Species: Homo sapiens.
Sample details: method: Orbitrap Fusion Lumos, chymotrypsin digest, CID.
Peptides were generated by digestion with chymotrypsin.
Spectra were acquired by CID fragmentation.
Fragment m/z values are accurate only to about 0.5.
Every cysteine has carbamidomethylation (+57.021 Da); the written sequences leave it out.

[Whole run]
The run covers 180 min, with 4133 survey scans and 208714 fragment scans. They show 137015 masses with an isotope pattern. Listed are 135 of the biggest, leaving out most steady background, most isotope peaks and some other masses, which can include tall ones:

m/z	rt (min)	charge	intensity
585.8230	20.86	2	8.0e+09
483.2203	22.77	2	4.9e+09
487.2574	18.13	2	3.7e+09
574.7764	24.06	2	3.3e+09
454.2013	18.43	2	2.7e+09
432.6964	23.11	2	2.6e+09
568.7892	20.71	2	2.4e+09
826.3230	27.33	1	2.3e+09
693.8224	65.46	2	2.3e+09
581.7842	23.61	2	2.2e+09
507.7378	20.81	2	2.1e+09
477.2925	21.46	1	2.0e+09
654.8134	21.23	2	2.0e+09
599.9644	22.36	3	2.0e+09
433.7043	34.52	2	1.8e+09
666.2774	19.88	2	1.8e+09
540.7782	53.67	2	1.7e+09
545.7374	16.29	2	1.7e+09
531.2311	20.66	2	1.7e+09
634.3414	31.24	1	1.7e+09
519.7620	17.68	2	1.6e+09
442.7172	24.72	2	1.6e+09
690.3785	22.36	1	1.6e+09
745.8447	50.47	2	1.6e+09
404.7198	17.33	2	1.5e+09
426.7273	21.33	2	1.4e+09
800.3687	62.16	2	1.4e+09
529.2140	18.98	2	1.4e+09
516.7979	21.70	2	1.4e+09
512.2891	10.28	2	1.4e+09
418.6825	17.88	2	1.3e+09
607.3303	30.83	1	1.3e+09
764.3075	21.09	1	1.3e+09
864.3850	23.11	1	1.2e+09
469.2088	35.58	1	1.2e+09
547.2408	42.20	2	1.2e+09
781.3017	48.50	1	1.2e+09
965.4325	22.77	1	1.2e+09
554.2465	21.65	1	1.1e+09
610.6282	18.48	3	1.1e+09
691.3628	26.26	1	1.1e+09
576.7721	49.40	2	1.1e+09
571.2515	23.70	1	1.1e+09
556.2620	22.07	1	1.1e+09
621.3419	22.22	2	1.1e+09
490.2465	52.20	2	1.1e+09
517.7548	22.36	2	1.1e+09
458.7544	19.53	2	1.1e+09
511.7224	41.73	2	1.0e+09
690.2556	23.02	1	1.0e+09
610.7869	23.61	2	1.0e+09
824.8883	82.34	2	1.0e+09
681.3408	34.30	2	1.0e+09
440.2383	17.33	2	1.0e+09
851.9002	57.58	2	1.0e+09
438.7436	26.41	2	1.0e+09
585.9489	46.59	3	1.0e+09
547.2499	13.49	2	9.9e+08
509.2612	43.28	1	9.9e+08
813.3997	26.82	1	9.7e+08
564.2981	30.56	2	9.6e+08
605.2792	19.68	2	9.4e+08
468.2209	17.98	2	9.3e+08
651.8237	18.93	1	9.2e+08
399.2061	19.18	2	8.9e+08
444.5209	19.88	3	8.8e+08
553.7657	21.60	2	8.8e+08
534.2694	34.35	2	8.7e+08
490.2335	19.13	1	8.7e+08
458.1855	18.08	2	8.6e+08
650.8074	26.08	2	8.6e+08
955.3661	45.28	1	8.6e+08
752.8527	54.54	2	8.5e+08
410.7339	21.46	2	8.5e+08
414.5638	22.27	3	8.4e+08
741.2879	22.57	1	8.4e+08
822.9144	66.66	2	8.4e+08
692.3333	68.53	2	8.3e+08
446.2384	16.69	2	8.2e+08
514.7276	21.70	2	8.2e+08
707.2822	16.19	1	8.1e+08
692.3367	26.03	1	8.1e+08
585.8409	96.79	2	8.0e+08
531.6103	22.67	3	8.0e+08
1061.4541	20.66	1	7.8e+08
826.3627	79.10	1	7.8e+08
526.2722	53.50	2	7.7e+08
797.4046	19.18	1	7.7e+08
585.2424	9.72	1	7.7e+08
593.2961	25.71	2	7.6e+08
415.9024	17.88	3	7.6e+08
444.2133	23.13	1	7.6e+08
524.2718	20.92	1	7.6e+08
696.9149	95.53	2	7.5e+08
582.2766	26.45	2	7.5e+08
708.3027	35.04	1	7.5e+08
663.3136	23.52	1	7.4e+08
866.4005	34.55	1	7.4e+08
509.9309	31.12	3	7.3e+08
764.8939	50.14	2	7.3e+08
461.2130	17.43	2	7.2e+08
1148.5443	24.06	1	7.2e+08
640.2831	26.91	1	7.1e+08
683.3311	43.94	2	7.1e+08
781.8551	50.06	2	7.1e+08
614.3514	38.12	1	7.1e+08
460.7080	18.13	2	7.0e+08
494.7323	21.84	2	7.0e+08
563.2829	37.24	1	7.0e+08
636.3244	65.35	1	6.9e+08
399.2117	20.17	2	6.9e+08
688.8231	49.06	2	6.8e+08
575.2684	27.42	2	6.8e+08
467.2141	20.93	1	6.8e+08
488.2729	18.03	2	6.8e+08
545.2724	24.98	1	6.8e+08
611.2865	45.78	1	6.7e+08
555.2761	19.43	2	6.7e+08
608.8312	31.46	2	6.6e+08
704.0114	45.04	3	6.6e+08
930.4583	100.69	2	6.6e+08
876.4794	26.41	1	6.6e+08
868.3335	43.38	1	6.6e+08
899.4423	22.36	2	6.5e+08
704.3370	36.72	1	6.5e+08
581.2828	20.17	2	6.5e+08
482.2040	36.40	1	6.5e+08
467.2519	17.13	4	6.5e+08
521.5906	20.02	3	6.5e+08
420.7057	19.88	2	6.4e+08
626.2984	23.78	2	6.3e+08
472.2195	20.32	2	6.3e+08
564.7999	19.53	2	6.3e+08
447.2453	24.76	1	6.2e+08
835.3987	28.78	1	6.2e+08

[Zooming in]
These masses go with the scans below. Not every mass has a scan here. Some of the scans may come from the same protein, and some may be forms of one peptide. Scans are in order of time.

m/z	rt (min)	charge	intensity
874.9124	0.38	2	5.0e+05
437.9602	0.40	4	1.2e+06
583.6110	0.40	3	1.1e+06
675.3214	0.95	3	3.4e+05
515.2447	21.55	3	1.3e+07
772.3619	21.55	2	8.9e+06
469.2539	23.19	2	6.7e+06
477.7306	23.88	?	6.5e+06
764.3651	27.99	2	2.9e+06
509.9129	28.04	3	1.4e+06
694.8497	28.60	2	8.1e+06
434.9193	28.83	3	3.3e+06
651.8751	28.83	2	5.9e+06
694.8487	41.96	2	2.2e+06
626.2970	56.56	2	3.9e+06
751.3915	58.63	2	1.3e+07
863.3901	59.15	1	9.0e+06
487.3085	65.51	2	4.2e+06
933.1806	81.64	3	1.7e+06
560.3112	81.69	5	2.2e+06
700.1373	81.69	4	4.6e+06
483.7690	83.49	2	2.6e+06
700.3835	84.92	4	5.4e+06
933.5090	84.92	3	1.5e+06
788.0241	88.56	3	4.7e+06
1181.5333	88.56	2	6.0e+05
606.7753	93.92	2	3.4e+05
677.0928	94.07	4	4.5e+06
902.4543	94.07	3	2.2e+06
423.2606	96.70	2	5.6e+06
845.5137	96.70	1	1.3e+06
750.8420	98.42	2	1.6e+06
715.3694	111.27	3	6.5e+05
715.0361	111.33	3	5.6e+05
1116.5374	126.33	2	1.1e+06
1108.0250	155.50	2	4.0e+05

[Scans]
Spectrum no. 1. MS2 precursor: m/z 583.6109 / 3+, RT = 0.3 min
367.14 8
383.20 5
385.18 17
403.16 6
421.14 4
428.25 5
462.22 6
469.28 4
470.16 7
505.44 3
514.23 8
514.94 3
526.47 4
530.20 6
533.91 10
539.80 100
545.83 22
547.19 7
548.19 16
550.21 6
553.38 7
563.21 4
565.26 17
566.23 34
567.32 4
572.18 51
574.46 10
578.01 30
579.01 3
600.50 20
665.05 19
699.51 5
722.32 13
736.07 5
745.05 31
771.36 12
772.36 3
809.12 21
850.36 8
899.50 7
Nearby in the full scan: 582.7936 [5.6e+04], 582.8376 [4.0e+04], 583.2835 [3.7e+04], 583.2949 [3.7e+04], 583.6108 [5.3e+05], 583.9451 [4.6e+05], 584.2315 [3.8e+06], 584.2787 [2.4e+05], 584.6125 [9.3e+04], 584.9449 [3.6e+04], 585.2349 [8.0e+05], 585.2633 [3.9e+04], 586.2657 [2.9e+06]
Leading candidate: ASRNPNMKKGDECKN (prob. 0.99)
Fragment annotation:
421.14 → y3
550.21 → y4
722.32 → y6
850.36 → y7
771.36 → b7
899.50 → b8
514.23 → b9++
600.50 → b11++
665.05 → b12++
745.05 → b13++
809.12 → b14++
539.80 → b14+++
403.16 → y3-H2O
533.91 → b10-H2O++ or b14-H2O+++
578.01 → precursor-H2O+++
772.36 → b7 isotope

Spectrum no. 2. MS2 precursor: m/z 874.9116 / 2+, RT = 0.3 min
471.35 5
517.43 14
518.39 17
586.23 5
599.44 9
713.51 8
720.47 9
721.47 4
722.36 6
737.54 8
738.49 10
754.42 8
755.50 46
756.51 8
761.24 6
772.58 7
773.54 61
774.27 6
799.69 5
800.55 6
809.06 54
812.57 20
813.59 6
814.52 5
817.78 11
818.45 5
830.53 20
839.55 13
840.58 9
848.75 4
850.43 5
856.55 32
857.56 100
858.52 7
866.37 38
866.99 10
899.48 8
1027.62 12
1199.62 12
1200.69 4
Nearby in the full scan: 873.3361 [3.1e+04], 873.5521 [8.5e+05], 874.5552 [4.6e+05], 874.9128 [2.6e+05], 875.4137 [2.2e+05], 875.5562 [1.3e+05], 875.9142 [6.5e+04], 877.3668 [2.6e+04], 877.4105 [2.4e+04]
Same neutral mass as scan 1, in a different charge state and at about the same time. Shared peaks include that scan's b8, b14++, y6 and y7.
Leading candidate: ASRNPNMKKGDECKN (prob. 0.90)
Fragment annotation:
722.36 → y6
850.43 → y7
839.55 → y14++
899.48 → b8
1027.62 → b9
1199.62 → b11
809.06 → b14++
830.53 → y14-H2O++
754.42 → b7-NH3
1200.69 → b11 isotope

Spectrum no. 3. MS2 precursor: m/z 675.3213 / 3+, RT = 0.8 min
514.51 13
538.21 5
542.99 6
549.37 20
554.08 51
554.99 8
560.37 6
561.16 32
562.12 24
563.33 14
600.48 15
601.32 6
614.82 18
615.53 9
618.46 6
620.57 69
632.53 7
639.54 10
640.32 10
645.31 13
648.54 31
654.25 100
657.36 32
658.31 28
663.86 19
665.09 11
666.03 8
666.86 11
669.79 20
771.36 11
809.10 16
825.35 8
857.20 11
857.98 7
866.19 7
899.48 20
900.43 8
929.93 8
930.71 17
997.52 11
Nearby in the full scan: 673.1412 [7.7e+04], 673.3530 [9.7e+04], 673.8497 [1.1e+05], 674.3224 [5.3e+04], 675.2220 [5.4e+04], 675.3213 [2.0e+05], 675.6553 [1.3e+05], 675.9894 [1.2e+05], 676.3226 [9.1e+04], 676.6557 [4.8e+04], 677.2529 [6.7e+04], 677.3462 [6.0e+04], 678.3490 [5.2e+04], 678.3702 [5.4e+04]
Compared with scan 1, the neutral mass is about 275.13 Da heavier. The peaks in common include scan 1's b7, b8, b9++, b11++ and b14++. Moved by the same mass: scan 1's y4 to 825.35 (y6 here), y6 to 997.52 (y8 here).
Leading candidate: ASRNPNMKKGDECKNKM[Oxidation] (prob. 0.99)
Fragment annotation:
825.35 → y6
997.52 → y8
771.36 → b7
899.48 → b8
514.51 → b9++
542.99 → b10++
600.48 → b11++
809.10 → b14++
866.19 → b15++
929.93 → b16++
620.57 → b16+++
618.46 → y10-H2O++
900.43 → b8 isotope

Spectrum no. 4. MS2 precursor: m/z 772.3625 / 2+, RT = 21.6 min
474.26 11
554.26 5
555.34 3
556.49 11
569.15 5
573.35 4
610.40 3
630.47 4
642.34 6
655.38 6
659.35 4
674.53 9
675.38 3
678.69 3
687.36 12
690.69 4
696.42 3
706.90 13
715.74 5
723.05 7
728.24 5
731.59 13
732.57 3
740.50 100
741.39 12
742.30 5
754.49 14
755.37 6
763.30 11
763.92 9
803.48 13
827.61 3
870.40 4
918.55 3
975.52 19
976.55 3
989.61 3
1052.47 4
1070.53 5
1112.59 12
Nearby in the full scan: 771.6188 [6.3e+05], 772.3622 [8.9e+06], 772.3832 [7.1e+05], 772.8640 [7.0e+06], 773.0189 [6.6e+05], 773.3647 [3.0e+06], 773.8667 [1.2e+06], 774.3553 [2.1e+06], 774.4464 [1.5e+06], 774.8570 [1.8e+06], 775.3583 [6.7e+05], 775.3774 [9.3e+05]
Leading candidate: VANM[Oxidation]HGDETVGREL (prob. 0.99)
Fragment annotation:
474.26 → y4
573.35 → y5
674.53 → y6
803.48 → y7
918.55 → y8
975.52 → y9
1112.59 → y10
630.47 → y11++
687.36 → y12++
723.05 → y13++
741.39 → b7
870.40 → b8
1070.53 → b10
706.90 → b13++
1052.47 → b10-H2O
763.30 → precursor-H2O++
675.38 → y6 isotope
742.30 → b7 isotope
976.55 → y9 isotope

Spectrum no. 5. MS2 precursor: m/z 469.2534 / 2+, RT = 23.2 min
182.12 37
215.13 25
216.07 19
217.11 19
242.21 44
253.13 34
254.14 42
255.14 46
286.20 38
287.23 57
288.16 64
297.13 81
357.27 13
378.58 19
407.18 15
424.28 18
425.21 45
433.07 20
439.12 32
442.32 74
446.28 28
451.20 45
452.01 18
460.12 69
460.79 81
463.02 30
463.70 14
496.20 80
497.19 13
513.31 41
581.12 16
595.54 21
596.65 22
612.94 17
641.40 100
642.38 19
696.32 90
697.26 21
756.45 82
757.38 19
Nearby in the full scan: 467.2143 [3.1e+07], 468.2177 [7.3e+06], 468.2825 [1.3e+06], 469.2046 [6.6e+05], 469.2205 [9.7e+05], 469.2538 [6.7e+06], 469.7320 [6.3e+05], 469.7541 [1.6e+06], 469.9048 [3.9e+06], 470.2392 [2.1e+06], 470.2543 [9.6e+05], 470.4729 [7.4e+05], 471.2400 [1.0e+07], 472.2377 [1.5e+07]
Leading candidate: LKTVAQN[Deamidated]Y (prob. 0.98)
Fragment annotation:
182.12 → y1
297.13 → y2
425.21 → y3
496.20 → y4
696.32 → y6
242.21 → b2
442.32 → b4
513.31 → b5
641.40 → b6
756.45 → b7
407.18 → y3-H2O
424.28 → b4-H2O
460.12 → precursor-H2O++
497.19 → y4 isotope
642.38 → b6 isotope
697.26 → y6 isotope
757.38 → b7 isotope

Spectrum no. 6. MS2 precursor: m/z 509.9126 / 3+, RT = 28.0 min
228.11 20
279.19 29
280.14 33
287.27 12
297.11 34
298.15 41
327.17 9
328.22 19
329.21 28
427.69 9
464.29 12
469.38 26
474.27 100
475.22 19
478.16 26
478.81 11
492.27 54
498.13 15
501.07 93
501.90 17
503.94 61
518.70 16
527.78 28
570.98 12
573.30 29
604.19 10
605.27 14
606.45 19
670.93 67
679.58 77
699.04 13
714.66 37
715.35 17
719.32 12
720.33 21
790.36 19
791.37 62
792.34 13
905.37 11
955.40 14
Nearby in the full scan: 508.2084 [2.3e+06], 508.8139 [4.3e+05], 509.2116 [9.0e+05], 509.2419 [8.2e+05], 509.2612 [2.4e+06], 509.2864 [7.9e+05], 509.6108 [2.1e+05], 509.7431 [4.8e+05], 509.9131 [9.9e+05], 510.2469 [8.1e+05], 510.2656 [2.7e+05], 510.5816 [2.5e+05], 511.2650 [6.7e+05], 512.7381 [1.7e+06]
Against scan 4, this peptide measures about 15.99 Da lighter. Recurring here: that scan's y4 and y5. Shifted by that mass, divided by the ion's charge: that scan's b13++ to 699.04, y12++ to 679.58, y13++ to 714.66.
Leading candidate: VANMHGDETVGREL (prob. 0.90)
Fragment annotation:
474.27 → y4
573.30 → y5
287.27 → y5++
679.58 → y12++
714.66 → y13++
427.69 → b8++
955.40 → b9
478.16 → b9++
527.78 → b10++
699.04 → b13++
469.38 → b9-H2O++
518.70 → b10-H2O++
503.94 → precursor-H2O+++
475.22 → y4 isotope

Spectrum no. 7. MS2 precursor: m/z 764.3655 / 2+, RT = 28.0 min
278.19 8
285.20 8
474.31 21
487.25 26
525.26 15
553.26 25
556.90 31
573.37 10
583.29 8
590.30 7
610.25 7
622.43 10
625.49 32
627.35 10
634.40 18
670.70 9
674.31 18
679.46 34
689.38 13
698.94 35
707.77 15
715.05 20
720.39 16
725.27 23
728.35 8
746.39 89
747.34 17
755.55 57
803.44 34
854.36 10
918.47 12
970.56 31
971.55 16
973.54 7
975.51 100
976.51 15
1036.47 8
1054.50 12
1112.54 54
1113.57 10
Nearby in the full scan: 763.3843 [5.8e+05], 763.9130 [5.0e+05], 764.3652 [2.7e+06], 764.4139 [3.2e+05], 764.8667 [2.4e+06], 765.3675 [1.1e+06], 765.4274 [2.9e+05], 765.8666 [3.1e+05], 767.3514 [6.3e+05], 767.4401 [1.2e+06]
The same neutral mass as scan 6, at another charge and at about the same time. Recurring here: that scan's b13++, y4, y5, y12++ and y13++.
Leading candidate: VANMHGDETVGREL (prob. 0.99)
Fragment annotation:
474.31 → y4
573.37 → y5
674.31 → y6
803.44 → y7
918.47 → y8
975.51 → y9
1112.54 → y10
556.90 → y10++
622.43 → y11++
679.46 → y12++
715.05 → y13++
285.20 → b3
553.26 → b5
610.25 → b6
725.27 → b7
854.36 → b8
1054.50 → b10
634.40 → b12++
698.94 → b13++
1036.47 → b10-H2O
525.26 → a5
755.55 → precursor-H2O++
976.51 → y9 isotope
1113.57 → y10 isotope

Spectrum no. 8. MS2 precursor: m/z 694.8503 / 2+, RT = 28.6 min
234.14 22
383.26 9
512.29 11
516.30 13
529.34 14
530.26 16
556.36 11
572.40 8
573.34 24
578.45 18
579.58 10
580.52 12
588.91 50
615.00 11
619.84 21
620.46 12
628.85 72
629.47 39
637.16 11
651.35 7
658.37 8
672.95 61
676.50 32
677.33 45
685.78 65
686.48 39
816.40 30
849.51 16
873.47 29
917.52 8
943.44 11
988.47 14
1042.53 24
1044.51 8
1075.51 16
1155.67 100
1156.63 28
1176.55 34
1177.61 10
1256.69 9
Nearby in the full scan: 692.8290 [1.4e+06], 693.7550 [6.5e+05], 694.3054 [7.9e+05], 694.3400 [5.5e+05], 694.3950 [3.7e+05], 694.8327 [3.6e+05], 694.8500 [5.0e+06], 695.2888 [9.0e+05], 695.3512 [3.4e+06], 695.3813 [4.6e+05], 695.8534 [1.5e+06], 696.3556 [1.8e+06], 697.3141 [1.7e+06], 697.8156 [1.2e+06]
Leading candidate: LVTSDGKDPEITN (prob. 0.99)
Fragment annotation:
234.14 → y2
816.40 → y7
873.47 → y8
988.47 → y9
1075.51 → y10
1176.55 → y11
588.91 → y11++
516.30 → b5
1042.53 → b10
1155.67 → b11
578.45 → b11++
1256.69 → b12
628.85 → b12++
529.34 → y10-H2O++
383.26 → b4-H2O
573.34 → y5 or b6
685.78 → precursor-H2O++
1156.63 → b11 isotope
1177.61 → y11 isotope

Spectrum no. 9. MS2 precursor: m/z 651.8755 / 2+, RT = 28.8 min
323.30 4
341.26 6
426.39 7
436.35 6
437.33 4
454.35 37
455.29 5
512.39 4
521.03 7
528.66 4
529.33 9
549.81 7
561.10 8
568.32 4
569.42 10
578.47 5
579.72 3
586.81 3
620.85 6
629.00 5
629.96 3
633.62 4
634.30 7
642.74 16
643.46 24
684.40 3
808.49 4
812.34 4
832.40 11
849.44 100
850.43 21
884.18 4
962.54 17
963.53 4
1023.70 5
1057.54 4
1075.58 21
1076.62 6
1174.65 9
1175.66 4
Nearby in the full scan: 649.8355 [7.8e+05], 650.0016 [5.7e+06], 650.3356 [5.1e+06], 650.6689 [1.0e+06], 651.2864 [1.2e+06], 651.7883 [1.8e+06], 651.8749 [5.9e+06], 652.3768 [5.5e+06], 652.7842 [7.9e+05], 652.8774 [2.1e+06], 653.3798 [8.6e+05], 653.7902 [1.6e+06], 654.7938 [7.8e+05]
Leading candidate: KVIIPEKSQNF (prob. 0.99)
Fragment annotation:
849.44 → y7
962.54 → y8
1075.58 → y9
1174.65 → y10
341.26 → b3
454.35 → b4
808.49 → b7
1023.70 → b9
569.42 → b10++
832.40 → y7-NH3
1057.54 → y9-H2O
529.33 → y9-H2O++
323.30 → b3-H2O
436.35 → b4-H2O
426.39 → a4
642.74 → precursor-H2O++
455.29 → b4 isotope
850.43 → y7 isotope
963.53 → y8 isotope
1076.62 → y9 isotope
1175.66 → y10 isotope

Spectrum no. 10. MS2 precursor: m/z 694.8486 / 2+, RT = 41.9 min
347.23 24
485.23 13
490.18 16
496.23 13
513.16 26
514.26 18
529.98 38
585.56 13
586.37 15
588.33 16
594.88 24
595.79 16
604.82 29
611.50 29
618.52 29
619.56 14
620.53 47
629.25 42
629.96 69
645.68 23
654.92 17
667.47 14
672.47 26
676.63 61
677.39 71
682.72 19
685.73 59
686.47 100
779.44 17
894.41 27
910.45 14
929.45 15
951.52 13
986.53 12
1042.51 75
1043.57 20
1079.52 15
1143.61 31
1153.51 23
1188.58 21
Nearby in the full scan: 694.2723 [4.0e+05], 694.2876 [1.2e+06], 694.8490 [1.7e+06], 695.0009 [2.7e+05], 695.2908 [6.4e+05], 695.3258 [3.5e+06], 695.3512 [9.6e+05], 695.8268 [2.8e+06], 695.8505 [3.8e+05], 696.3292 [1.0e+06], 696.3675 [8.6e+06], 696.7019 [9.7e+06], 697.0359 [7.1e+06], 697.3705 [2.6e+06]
Leading candidate: VTSDGKDPEITNL (prob. 0.99)
Fragment annotation:
347.23 → y3
986.53 → y9
1188.58 → y11
594.88 → y11++
588.33 → b6
1042.51 → b10
1143.61 → b11
629.25 → b12++
929.45 → b9 or y8
685.73 → precursor-H2O++
1043.57 → b10 isotope

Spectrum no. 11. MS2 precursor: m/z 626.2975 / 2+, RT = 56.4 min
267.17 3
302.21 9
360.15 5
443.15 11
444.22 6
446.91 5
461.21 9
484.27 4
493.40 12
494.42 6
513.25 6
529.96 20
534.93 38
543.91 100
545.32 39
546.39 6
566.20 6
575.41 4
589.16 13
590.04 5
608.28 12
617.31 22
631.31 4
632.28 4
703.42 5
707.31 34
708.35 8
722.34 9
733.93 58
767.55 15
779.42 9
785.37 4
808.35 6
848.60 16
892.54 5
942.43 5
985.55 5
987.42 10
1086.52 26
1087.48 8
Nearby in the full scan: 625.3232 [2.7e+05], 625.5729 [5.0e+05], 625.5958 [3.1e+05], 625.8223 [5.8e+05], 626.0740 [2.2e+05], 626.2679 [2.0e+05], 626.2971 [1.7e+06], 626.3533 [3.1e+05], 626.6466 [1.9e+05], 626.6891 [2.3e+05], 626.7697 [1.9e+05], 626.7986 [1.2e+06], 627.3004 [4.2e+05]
Leading candidate: SRSLTPDDDVF (prob. 0.90)
Fragment annotation:
707.31 → y6
808.35 → y7
545.32 → b5
987.42 → b9
1086.52 → b10
543.91 → b10++
534.93 → b10-H2O++
617.31 → precursor-H2O++
546.39 → b5 isotope
708.35 → y6 isotope
1087.48 → b10 isotope

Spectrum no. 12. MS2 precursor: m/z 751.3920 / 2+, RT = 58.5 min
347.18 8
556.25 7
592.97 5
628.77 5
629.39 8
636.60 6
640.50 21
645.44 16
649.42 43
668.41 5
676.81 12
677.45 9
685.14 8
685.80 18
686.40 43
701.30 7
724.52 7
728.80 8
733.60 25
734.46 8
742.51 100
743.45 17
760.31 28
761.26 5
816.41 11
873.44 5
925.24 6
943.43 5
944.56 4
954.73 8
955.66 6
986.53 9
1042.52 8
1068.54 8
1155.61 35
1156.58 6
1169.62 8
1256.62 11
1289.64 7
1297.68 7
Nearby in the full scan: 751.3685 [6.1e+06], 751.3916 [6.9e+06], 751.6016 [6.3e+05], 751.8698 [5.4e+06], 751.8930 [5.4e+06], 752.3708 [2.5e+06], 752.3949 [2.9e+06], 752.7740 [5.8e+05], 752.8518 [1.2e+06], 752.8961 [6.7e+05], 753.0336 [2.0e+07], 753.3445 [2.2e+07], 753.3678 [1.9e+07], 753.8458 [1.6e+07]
Compared with scan 8, the neutral mass is about 113.08 Da heavier. Recurring here: scan 8's b10, b11 and b12. Moved by the same mass, divided by the ion's charge: that scan's y2 to 347.18 (y3 here), y8 to 986.53 (y9 here), y11 to 1289.64 (y12 here), y11++ to 645.44 (y12++ here).
Leading candidate: LVTSDGKDPEITNL (prob. 0.99)
Fragment annotation:
347.18 → y3
686.40 → y6
986.53 → y9
1289.64 → y12
645.44 → y12++
701.30 → b7
816.41 → b8
1042.52 → b10
1155.61 → b11
1256.62 → b12
668.41 → y6-H2O
556.25 → b6-NH3
685.80 → b13++ or y13-H2O++
742.51 → precursor-H2O++
1156.58 → b11 isotope

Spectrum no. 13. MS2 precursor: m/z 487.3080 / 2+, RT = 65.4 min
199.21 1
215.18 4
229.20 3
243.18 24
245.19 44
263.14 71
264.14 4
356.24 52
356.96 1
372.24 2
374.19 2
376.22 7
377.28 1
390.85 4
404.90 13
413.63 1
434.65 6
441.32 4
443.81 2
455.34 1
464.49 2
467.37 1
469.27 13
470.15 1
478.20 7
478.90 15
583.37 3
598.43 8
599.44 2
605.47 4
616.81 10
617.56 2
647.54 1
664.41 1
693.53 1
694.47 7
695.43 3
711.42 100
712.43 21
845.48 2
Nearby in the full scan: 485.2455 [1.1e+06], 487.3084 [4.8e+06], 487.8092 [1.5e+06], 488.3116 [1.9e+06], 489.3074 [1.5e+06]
Leading candidate: KKDILLPF (prob. 0.99)
Fragment annotation:
263.14 → y2
376.22 → y3
845.48 → y7
243.18 → b4++
598.43 → b5
711.42 → b6
356.24 → b6++
404.90 → b7++
245.19 → y2-H2O
694.47 → b6-NH3
229.20 → a2
377.28 → y3 isotope
599.44 → b5 isotope
695.43 → b6-NH3 isotope
712.43 → b6 isotope

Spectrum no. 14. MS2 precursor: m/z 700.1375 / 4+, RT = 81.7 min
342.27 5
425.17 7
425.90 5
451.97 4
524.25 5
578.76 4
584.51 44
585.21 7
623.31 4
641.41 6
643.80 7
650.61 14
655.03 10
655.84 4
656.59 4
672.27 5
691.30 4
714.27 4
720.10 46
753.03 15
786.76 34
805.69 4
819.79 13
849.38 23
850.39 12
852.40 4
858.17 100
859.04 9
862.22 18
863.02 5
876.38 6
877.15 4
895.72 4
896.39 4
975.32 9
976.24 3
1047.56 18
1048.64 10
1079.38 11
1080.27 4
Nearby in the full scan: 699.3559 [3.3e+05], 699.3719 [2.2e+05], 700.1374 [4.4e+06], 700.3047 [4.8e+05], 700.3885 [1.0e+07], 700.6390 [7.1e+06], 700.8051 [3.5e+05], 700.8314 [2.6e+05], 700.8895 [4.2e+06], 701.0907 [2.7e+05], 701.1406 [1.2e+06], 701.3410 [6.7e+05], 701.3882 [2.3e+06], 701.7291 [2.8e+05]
Leading candidate: IIN[Deamidated]VTVPGHDPHITKVIIPEKSQNF (prob. 0.85) / another sequence or form (prob. 0.15)
Fragment annotation:
849.38 → y7
584.51 → y15+++
720.10 → y19+++
753.03 → y20+++
786.76 → y21+++
819.79 → y22+++
858.17 → y23+++
342.27 → b3
1047.56 → b10
862.22 → b16++
975.32 → b18++
650.61 → b18+++
1079.38 → y19++ or b20-H2O++
850.39 → y7 isotope
1048.64 → b10 isotope

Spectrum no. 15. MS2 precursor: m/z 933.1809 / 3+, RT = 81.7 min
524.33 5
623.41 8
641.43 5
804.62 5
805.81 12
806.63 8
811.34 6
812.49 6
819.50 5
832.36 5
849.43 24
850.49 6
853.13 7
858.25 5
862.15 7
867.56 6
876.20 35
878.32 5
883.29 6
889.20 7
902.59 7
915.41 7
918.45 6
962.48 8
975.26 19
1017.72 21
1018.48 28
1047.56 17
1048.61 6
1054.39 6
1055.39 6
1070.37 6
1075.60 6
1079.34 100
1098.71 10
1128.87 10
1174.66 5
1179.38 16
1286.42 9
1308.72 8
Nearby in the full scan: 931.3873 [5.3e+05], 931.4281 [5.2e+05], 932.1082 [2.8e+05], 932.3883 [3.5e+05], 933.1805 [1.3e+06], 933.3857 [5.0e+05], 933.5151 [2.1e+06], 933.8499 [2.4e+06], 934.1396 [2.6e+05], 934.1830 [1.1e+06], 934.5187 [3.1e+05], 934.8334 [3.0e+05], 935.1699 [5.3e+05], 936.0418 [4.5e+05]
Same neutral mass as scan 14, in a different charge state and at about the same time. Shared peaks include scan 14's b10, b16++, b18++ and y7.
Leading candidate: IIN[Deamidated]VTVPGHDPHITKVIIPEKSQNF (prob. 0.80) / another sequence or form (prob. 0.20)
Fragment annotation:
849.43 → y7
962.48 → y8
1075.60 → y9
1174.66 → y10
876.20 → y15++
1079.34 → y19++
1128.87 → y20++
1179.38 → y21++
1286.42 → y23++
1047.56 → b10
812.49 → b15++
862.15 → b16++
918.45 → b17++
975.26 → b18++
832.36 → y7-NH3
915.41 → b9-NH3
850.49 → y7 isotope
1048.61 → b10 isotope

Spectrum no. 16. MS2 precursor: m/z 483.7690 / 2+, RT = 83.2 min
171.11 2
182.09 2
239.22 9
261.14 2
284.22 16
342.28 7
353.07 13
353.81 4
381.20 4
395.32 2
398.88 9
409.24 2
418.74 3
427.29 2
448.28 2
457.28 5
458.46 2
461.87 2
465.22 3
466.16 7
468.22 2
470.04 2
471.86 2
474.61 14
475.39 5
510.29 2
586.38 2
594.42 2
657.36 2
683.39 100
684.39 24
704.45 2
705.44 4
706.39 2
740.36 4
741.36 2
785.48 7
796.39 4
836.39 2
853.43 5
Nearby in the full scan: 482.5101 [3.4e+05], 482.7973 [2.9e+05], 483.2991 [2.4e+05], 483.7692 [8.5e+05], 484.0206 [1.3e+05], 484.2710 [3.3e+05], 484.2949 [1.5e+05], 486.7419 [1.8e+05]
Leading candidate: IGIPEFKY (prob. 0.99)
Fragment annotation:
182.09 → y1
457.28 → y3
683.39 → y5
342.28 → y5++
796.39 → y6
398.88 → y6++
853.43 → y7
171.11 → b2
284.22 → b3
381.20 → b4
510.29 → b5
657.36 → b6
785.48 → b7
474.61 → precursor-H2O++
458.46 → y3 isotope
684.39 → y5 isotope

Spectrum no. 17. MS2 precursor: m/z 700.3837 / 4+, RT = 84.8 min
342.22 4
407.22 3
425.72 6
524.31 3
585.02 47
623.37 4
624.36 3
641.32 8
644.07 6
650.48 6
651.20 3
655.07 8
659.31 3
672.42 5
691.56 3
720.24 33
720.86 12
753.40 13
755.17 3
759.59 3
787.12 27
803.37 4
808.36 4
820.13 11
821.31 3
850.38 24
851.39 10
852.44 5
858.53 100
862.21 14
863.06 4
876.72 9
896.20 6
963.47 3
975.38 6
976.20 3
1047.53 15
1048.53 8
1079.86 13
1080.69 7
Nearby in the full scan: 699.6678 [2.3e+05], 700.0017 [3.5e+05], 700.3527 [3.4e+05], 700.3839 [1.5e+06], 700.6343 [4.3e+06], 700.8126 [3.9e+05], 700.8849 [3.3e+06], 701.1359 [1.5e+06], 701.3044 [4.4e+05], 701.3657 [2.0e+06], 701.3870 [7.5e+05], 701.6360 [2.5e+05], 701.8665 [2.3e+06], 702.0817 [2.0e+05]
Against scan 14, this peptide measures about 0.98 Da heavier. Recurring here: scan 14's b3, b10, b16++, y19+++, y21+++, y22+++ and y23+++.
Leading candidate: IIN[Deamidated]VTVPGHDPHITKVIIPEKSQN[Deamidated]F (prob. 0.75) / IIN[Deamidated]VTVPGHDPHITKVIIPEKSQ[Deamidated]NF (prob. 0.15)
Localization is not certain.
Fragment annotation, taking the likeliest candidate:
753.40 → y6
850.38 → y7
425.72 → y7++
963.47 → y8
759.59 → y13++
876.72 → y15++
585.02 → y15+++
720.24 → y19+++
787.12 → y21+++
820.13 → y22+++
858.53 → y23+++
342.22 → b3
1047.53 → b10
862.21 → b16++
641.32 → b6 or b12++
1079.86 → y19++ or b20-NH3++
851.39 → y7 isotope
1048.53 → b10 isotope

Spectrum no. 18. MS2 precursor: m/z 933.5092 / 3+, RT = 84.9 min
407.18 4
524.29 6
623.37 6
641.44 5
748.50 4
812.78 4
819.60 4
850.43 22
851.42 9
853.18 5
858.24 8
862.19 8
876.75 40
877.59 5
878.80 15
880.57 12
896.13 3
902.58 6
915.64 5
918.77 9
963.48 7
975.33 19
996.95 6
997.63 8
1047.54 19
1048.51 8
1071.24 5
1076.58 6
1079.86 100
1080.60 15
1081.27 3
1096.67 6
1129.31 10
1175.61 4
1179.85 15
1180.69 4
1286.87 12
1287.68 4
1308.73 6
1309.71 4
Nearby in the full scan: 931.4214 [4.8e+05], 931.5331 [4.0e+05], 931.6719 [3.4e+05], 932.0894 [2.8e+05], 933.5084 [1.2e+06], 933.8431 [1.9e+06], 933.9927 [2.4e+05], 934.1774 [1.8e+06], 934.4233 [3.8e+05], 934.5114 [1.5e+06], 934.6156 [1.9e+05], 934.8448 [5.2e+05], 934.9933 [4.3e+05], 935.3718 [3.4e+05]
Relative to scan 14, the neutral mass is about 0.98 Da heavier. The peaks in common include that scan's b10, b16++, b18++ and y23+++.
Leading candidate: IIN[Deamidated]VTVPGHDPHITKVIIPEKSQN[Deamidated]F (prob. 0.70) / IIN[Deamidated]VTVPGHDPHITKVIIPEKSQ[Deamidated]NF (prob. 0.15)
Localization is not certain.
Fragment annotation, taking the likeliest candidate:
850.43 → y7
963.48 → y8
1076.58 → y9
1175.61 → y10
876.75 → y15++
1079.86 → y19++
1129.31 → y20++
1179.85 → y21++
1286.87 → y23++
858.24 → y23+++
1047.54 → b10
748.50 → b14++
812.78 → b15++
862.19 → b16++
918.77 → b17++
975.33 → b18++
878.80 → b24+++
915.64 → b9-NH3
851.42 → y7 isotope
1048.51 → b10 isotope

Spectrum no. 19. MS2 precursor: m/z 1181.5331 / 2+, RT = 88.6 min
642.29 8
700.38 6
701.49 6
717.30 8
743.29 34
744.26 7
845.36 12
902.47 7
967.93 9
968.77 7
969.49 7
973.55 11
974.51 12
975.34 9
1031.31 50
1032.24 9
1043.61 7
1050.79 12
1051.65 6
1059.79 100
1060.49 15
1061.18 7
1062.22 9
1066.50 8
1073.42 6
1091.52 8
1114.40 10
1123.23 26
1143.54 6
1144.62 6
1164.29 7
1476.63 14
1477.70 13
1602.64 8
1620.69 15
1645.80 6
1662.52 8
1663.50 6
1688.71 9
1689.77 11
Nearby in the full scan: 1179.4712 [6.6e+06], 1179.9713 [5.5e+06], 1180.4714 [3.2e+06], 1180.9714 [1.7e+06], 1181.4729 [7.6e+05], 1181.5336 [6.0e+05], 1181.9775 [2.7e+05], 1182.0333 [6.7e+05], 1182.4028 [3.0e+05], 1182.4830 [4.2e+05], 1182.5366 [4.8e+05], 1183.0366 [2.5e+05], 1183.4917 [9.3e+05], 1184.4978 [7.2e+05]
Leading candidate: IMPSMNPDGFEAVKKPDCYY (prob. 0.90)
Fragment annotation:
717.30 → y5
845.36 → y6
973.55 → y7
1143.54 → y9
1476.63 → y12
1688.71 → y14
1059.79 → y18++
1645.80 → b15
701.49 → y11-H2O++
1073.42 → b10-NH3
743.29 → a7
1477.70 → y12 isotope
1689.77 → y14 isotope

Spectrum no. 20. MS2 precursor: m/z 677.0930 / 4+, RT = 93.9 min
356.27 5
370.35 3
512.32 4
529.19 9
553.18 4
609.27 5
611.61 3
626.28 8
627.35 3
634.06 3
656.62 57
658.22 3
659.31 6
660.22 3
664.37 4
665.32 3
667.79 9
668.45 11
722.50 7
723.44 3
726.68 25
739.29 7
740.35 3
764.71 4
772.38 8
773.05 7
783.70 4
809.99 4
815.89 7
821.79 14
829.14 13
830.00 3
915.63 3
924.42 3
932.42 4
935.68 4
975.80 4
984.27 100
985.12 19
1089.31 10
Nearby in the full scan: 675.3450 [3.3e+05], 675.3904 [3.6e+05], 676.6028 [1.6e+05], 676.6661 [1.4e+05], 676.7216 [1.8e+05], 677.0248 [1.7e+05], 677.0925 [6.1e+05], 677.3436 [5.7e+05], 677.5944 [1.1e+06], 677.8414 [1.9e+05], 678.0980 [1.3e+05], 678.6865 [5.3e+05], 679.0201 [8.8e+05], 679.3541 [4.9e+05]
Leading candidate: DQNGNPLPNVIVEVQDRKHICPY (prob. 0.99)
Fragment annotation:
772.38 → y12++
829.14 → y13++
935.68 → y15++
984.27 → y16++
656.62 → y16+++
1089.31 → y18++
726.68 → y18+++
821.79 → y21+++
529.19 → b5
626.28 → b6
739.29 → b7
932.42 → b9-H2O
627.35 → b6 isotope
740.35 → b7 isotope

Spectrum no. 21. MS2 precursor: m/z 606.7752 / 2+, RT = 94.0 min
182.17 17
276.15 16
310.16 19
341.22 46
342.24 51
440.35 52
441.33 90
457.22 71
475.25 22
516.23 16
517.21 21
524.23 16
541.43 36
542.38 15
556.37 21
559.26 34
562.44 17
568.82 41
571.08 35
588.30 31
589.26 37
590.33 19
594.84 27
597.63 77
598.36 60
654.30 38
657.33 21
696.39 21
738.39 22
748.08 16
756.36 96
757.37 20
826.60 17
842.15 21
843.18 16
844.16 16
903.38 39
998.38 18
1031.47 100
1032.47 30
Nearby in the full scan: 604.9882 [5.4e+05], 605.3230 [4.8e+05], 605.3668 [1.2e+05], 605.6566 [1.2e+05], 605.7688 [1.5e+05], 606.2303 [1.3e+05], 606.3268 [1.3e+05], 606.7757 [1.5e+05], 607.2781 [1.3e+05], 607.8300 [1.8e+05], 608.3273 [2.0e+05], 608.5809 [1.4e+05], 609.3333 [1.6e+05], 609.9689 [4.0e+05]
Leading candidate: LTPDDDVFQY (prob. 0.99)
Fragment annotation:
182.17 → y1
310.16 → y2
457.22 → y3
556.37 → y4
998.38 → y8
657.33 → b6
756.36 → b7
903.38 → b8
1031.47 → b9
524.23 → b5-H2O
738.39 → b7-H2O
597.63 → precursor-H2O++
757.37 → b7 isotope
1032.47 → b9 isotope

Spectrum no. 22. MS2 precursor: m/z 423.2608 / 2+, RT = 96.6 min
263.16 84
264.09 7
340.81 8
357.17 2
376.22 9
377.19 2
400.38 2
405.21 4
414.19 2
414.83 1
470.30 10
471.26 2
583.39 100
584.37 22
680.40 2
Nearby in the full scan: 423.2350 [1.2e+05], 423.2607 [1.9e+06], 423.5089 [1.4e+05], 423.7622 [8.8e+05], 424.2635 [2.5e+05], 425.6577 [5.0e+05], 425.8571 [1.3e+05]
Compared with scan 13, this peptide measures about 128.09 Da lighter. Shared peaks include scan 13's y2 and y3. Moved by the same mass, divided by the ion's charge: that scan's b5 to 470.30 (b4 here), b6 to 583.39 (b5 here), b7++ to 340.81 (b6++ here).
Leading candidate: KDILLPF (prob. 0.95)
Fragment annotation:
263.16 → y2
376.22 → y3
357.17 → b3
470.30 → b4
583.39 → b5
680.40 → b6
340.81 → b6++
414.19 → precursor-H2O++
377.19 → y3 isotope
584.37 → b5 isotope

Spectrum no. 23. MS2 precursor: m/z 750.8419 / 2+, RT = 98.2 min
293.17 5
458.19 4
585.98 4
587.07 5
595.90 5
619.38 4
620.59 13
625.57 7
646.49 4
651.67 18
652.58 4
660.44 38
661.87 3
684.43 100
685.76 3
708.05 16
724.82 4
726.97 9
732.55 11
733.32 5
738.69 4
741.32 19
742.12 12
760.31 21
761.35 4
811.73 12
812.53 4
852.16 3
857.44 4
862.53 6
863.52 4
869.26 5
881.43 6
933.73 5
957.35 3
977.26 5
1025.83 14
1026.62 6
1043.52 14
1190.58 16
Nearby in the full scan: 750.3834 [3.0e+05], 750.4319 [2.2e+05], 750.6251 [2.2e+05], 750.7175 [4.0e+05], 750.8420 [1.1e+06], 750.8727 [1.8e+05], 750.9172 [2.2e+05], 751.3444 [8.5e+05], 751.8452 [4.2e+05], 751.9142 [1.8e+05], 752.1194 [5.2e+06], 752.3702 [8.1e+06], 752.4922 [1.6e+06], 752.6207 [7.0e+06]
Leading candidate: DLNRNFPDAFEY (prob. 0.90)
Fragment annotation:
458.19 → y3
741.32 → y6
760.31 → b6
857.44 → b7
1043.52 → b9
1190.58 → b10
660.44 → b11++
293.17 → y2-H2O
684.43 → y11-H2O++
761.35 → b6 isotope

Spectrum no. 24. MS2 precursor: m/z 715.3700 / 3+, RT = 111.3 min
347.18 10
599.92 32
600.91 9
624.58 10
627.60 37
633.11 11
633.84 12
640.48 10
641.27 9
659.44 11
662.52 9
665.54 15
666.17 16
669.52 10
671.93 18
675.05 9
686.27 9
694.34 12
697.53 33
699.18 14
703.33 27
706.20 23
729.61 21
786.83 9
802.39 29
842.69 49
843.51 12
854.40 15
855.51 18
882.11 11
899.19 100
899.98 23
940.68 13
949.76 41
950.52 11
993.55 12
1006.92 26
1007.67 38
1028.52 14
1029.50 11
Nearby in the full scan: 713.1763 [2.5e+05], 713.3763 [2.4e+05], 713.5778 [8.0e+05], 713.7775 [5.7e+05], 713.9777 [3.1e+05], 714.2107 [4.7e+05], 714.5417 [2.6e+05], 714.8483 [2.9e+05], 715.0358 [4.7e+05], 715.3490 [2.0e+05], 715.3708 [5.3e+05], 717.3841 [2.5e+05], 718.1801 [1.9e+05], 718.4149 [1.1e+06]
Leading candidate: HLIDYLVTSDGKDPEITNL isolated at M+1 (prob. 0.90)
Fragment annotation:
347.18 → y3
686.27 → y6
854.40 → b7
671.93 → b12++
729.61 → b13++
842.69 → b15++
899.19 → b16++
599.92 → b16+++
949.76 → b17++
1006.92 → b18++
940.68 → b17-H2O++

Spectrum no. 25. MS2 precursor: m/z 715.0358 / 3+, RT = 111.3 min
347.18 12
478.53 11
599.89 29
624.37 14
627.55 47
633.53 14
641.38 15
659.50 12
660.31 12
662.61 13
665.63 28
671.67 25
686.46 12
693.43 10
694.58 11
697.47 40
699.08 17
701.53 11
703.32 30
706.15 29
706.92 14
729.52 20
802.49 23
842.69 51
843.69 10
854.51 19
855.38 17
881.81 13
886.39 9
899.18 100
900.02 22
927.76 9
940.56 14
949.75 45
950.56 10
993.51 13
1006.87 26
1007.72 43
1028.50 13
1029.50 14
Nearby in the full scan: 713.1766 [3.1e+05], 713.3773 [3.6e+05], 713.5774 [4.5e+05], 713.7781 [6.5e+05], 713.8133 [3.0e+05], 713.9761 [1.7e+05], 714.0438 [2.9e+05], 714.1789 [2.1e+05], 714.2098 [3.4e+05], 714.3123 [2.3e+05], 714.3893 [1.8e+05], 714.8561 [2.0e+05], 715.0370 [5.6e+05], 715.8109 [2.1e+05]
Leading candidate: HLIDYLVTSDGKDPEITNL (prob. 0.99)
Fragment annotation:
347.18 → y3
686.46 → y6
854.51 → b7
478.53 → b8++
729.52 → b13++
842.69 → b15++
899.18 → b16++
949.75 → b17++
633.53 → b17+++
1006.87 → b18++
624.37 → b5-H2O
940.56 → b17-H2O++
671.67 → b18+++ or b12++

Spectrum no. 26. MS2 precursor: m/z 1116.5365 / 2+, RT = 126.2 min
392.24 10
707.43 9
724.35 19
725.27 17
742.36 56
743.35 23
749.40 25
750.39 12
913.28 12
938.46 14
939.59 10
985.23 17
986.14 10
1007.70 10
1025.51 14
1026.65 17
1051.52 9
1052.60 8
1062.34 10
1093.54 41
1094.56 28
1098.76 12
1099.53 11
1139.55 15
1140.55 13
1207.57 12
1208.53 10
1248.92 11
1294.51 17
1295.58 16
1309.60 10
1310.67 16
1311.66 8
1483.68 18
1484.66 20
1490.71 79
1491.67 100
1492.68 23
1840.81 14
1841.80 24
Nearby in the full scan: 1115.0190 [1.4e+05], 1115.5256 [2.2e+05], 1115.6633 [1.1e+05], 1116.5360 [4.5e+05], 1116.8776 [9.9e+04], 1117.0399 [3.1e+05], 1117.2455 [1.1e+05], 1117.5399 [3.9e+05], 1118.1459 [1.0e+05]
Leading candidate: QGQLDSIPVSNPSCPM[Oxidation]IPLY (prob. 0.90)
Fragment annotation:
392.24 → y3
749.40 → y6
1093.54 → y9
1207.57 → y10
1294.51 → y11
1490.71 → y13
742.36 → b7
938.46 → b9
1025.51 → b10
1139.55 → b11
1483.68 → b14
1840.81 → b17
724.35 → b7-H2O
743.35 → b7 isotope
750.39 → y6 isotope
939.59 → b9 isotope
1094.56 → y9 isotope
1140.55 → b11 isotope
1208.53 → y10 isotope
1295.58 → y11 isotope
1484.66 → b14 isotope

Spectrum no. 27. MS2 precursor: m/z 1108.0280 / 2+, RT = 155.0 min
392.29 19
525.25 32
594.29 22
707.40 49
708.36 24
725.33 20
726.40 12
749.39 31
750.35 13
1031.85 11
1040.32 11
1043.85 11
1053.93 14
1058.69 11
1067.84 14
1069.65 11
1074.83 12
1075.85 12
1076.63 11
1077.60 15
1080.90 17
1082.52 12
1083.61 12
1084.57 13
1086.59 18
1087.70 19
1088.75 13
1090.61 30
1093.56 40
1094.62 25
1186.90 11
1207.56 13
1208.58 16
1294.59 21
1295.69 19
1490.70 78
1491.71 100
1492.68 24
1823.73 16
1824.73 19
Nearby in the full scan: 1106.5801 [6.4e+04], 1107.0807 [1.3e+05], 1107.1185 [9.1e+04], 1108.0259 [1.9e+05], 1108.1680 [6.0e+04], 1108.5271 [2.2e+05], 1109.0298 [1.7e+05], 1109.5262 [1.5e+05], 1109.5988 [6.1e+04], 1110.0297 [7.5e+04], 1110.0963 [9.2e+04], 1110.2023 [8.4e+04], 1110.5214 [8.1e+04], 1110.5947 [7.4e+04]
Relative to scan 26, the neutral mass is about 17.02 Da lighter. Shared peaks include that scan's y6, y9, y10, y11 and y13. Shifted by that mass: scan 26's b7 to 725.33, b17 to 1823.73.
Leading candidate: [Gln->pyro-Glu]-QGQLDSIPVSNPSCPM[Oxidation]IPLY (prob. 0.90)
Fragment annotation:
749.39 → y6
1093.56 → y9
1207.56 → y10
1294.59 → y11
1490.70 → y13
525.25 → b5
725.33 → b7
1823.73 → b17
594.29 → b6-H2O
707.40 → b7-H2O
392.29 → y3 or b4-H2O
726.40 → b7 isotope
750.35 → y6 isotope
1094.62 → y9 isotope
1295.69 → y11 isotope
1824.73 → b17 isotope

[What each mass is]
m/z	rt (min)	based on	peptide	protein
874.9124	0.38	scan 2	ASRNPNMKKGDECKN	CPM
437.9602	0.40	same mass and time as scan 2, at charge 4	ASRNPNMKKGDECKN	CPM
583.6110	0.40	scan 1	ASRNPNMKKGDECKN	CPM
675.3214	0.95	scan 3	ASRNPNMKKGDECKNKM[Oxidation]	CPM
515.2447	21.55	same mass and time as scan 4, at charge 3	VANM[Oxidation]HGDETVGREL	CPM
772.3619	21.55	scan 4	VANM[Oxidation]HGDETVGREL	CPM
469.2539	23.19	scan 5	LKTVAQN[Deamidated]Y	CPM
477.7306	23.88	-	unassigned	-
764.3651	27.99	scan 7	VANMHGDETVGREL	CPM
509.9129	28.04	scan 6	VANMHGDETVGREL	CPM
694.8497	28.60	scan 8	LVTSDGKDPEITN	CPM
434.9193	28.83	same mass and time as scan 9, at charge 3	KVIIPEKSQNF	CPM
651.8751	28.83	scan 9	KVIIPEKSQNF	CPM
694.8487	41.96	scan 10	VTSDGKDPEITNL	CPM
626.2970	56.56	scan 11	SRSLTPDDDVF	CPM
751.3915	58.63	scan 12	LVTSDGKDPEITNL	CPM
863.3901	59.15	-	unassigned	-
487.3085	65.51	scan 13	KKDILLPF	CPM
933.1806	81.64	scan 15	IIN[Deamidated]VTVPGHDPHITKVIIPEKSQNF (uncertain)	CPM, if the peptide is right
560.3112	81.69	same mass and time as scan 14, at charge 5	IIN[Deamidated]VTVPGHDPHITKVIIPEKSQNF	CPM
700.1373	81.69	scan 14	IIN[Deamidated]VTVPGHDPHITKVIIPEKSQNF	CPM
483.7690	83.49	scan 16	IGIPEFKY	CPM
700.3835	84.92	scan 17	IIN[Deamidated]VTVPGHDPHITKVIIPEKSQN[Deamidated]F (site uncertain)	CPM
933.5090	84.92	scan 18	IIN[Deamidated]VTVPGHDPHITKVIIPEKSQN[Deamidated]F (site uncertain)	CPM
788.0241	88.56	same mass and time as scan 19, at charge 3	IMPSMNPDGFEAVKKPDCYY	CPM
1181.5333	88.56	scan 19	IMPSMNPDGFEAVKKPDCYY	CPM
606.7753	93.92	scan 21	LTPDDDVFQY	CPM
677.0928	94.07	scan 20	DQNGNPLPNVIVEVQDRKHICPY	CPM
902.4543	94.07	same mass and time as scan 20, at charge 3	DQNGNPLPNVIVEVQDRKHICPY	CPM
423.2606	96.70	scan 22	KDILLPF	CPM (or a close relative)
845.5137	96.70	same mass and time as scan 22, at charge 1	KDILLPF	CPM (or a close relative)
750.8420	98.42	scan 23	DLNRNFPDAFEY	CPM
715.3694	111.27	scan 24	HLIDYLVTSDGKDPEITNL isolated at M+1	CPM
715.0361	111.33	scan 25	HLIDYLVTSDGKDPEITNL	CPM
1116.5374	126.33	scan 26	QGQLDSIPVSNPSCPM[Oxidation]IPLY	CPM
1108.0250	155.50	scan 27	[Gln->pyro-Glu]-QGQLDSIPVSNPSCPM[Oxidation]IPLY	CPM

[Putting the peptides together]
- Scans 1, 2, 3, 4, 5, 6, 7, 8, 9, 10, 11, 12, 13, 14, 16, 17, 18, 19, 20, 21, 22, 23, 24, 25, 26 and 27: 19 peptides of Carboxypeptidase M (CPM, P14384). These scans cover residues 32-39, 71-92, 95-113, 121-140, 151-162, 212-224, 230-246, 321-343, 361-385 and 389-416 of its 443 residues. 1 of the peptides could also come from a close relative. Scan 15 may belong here too.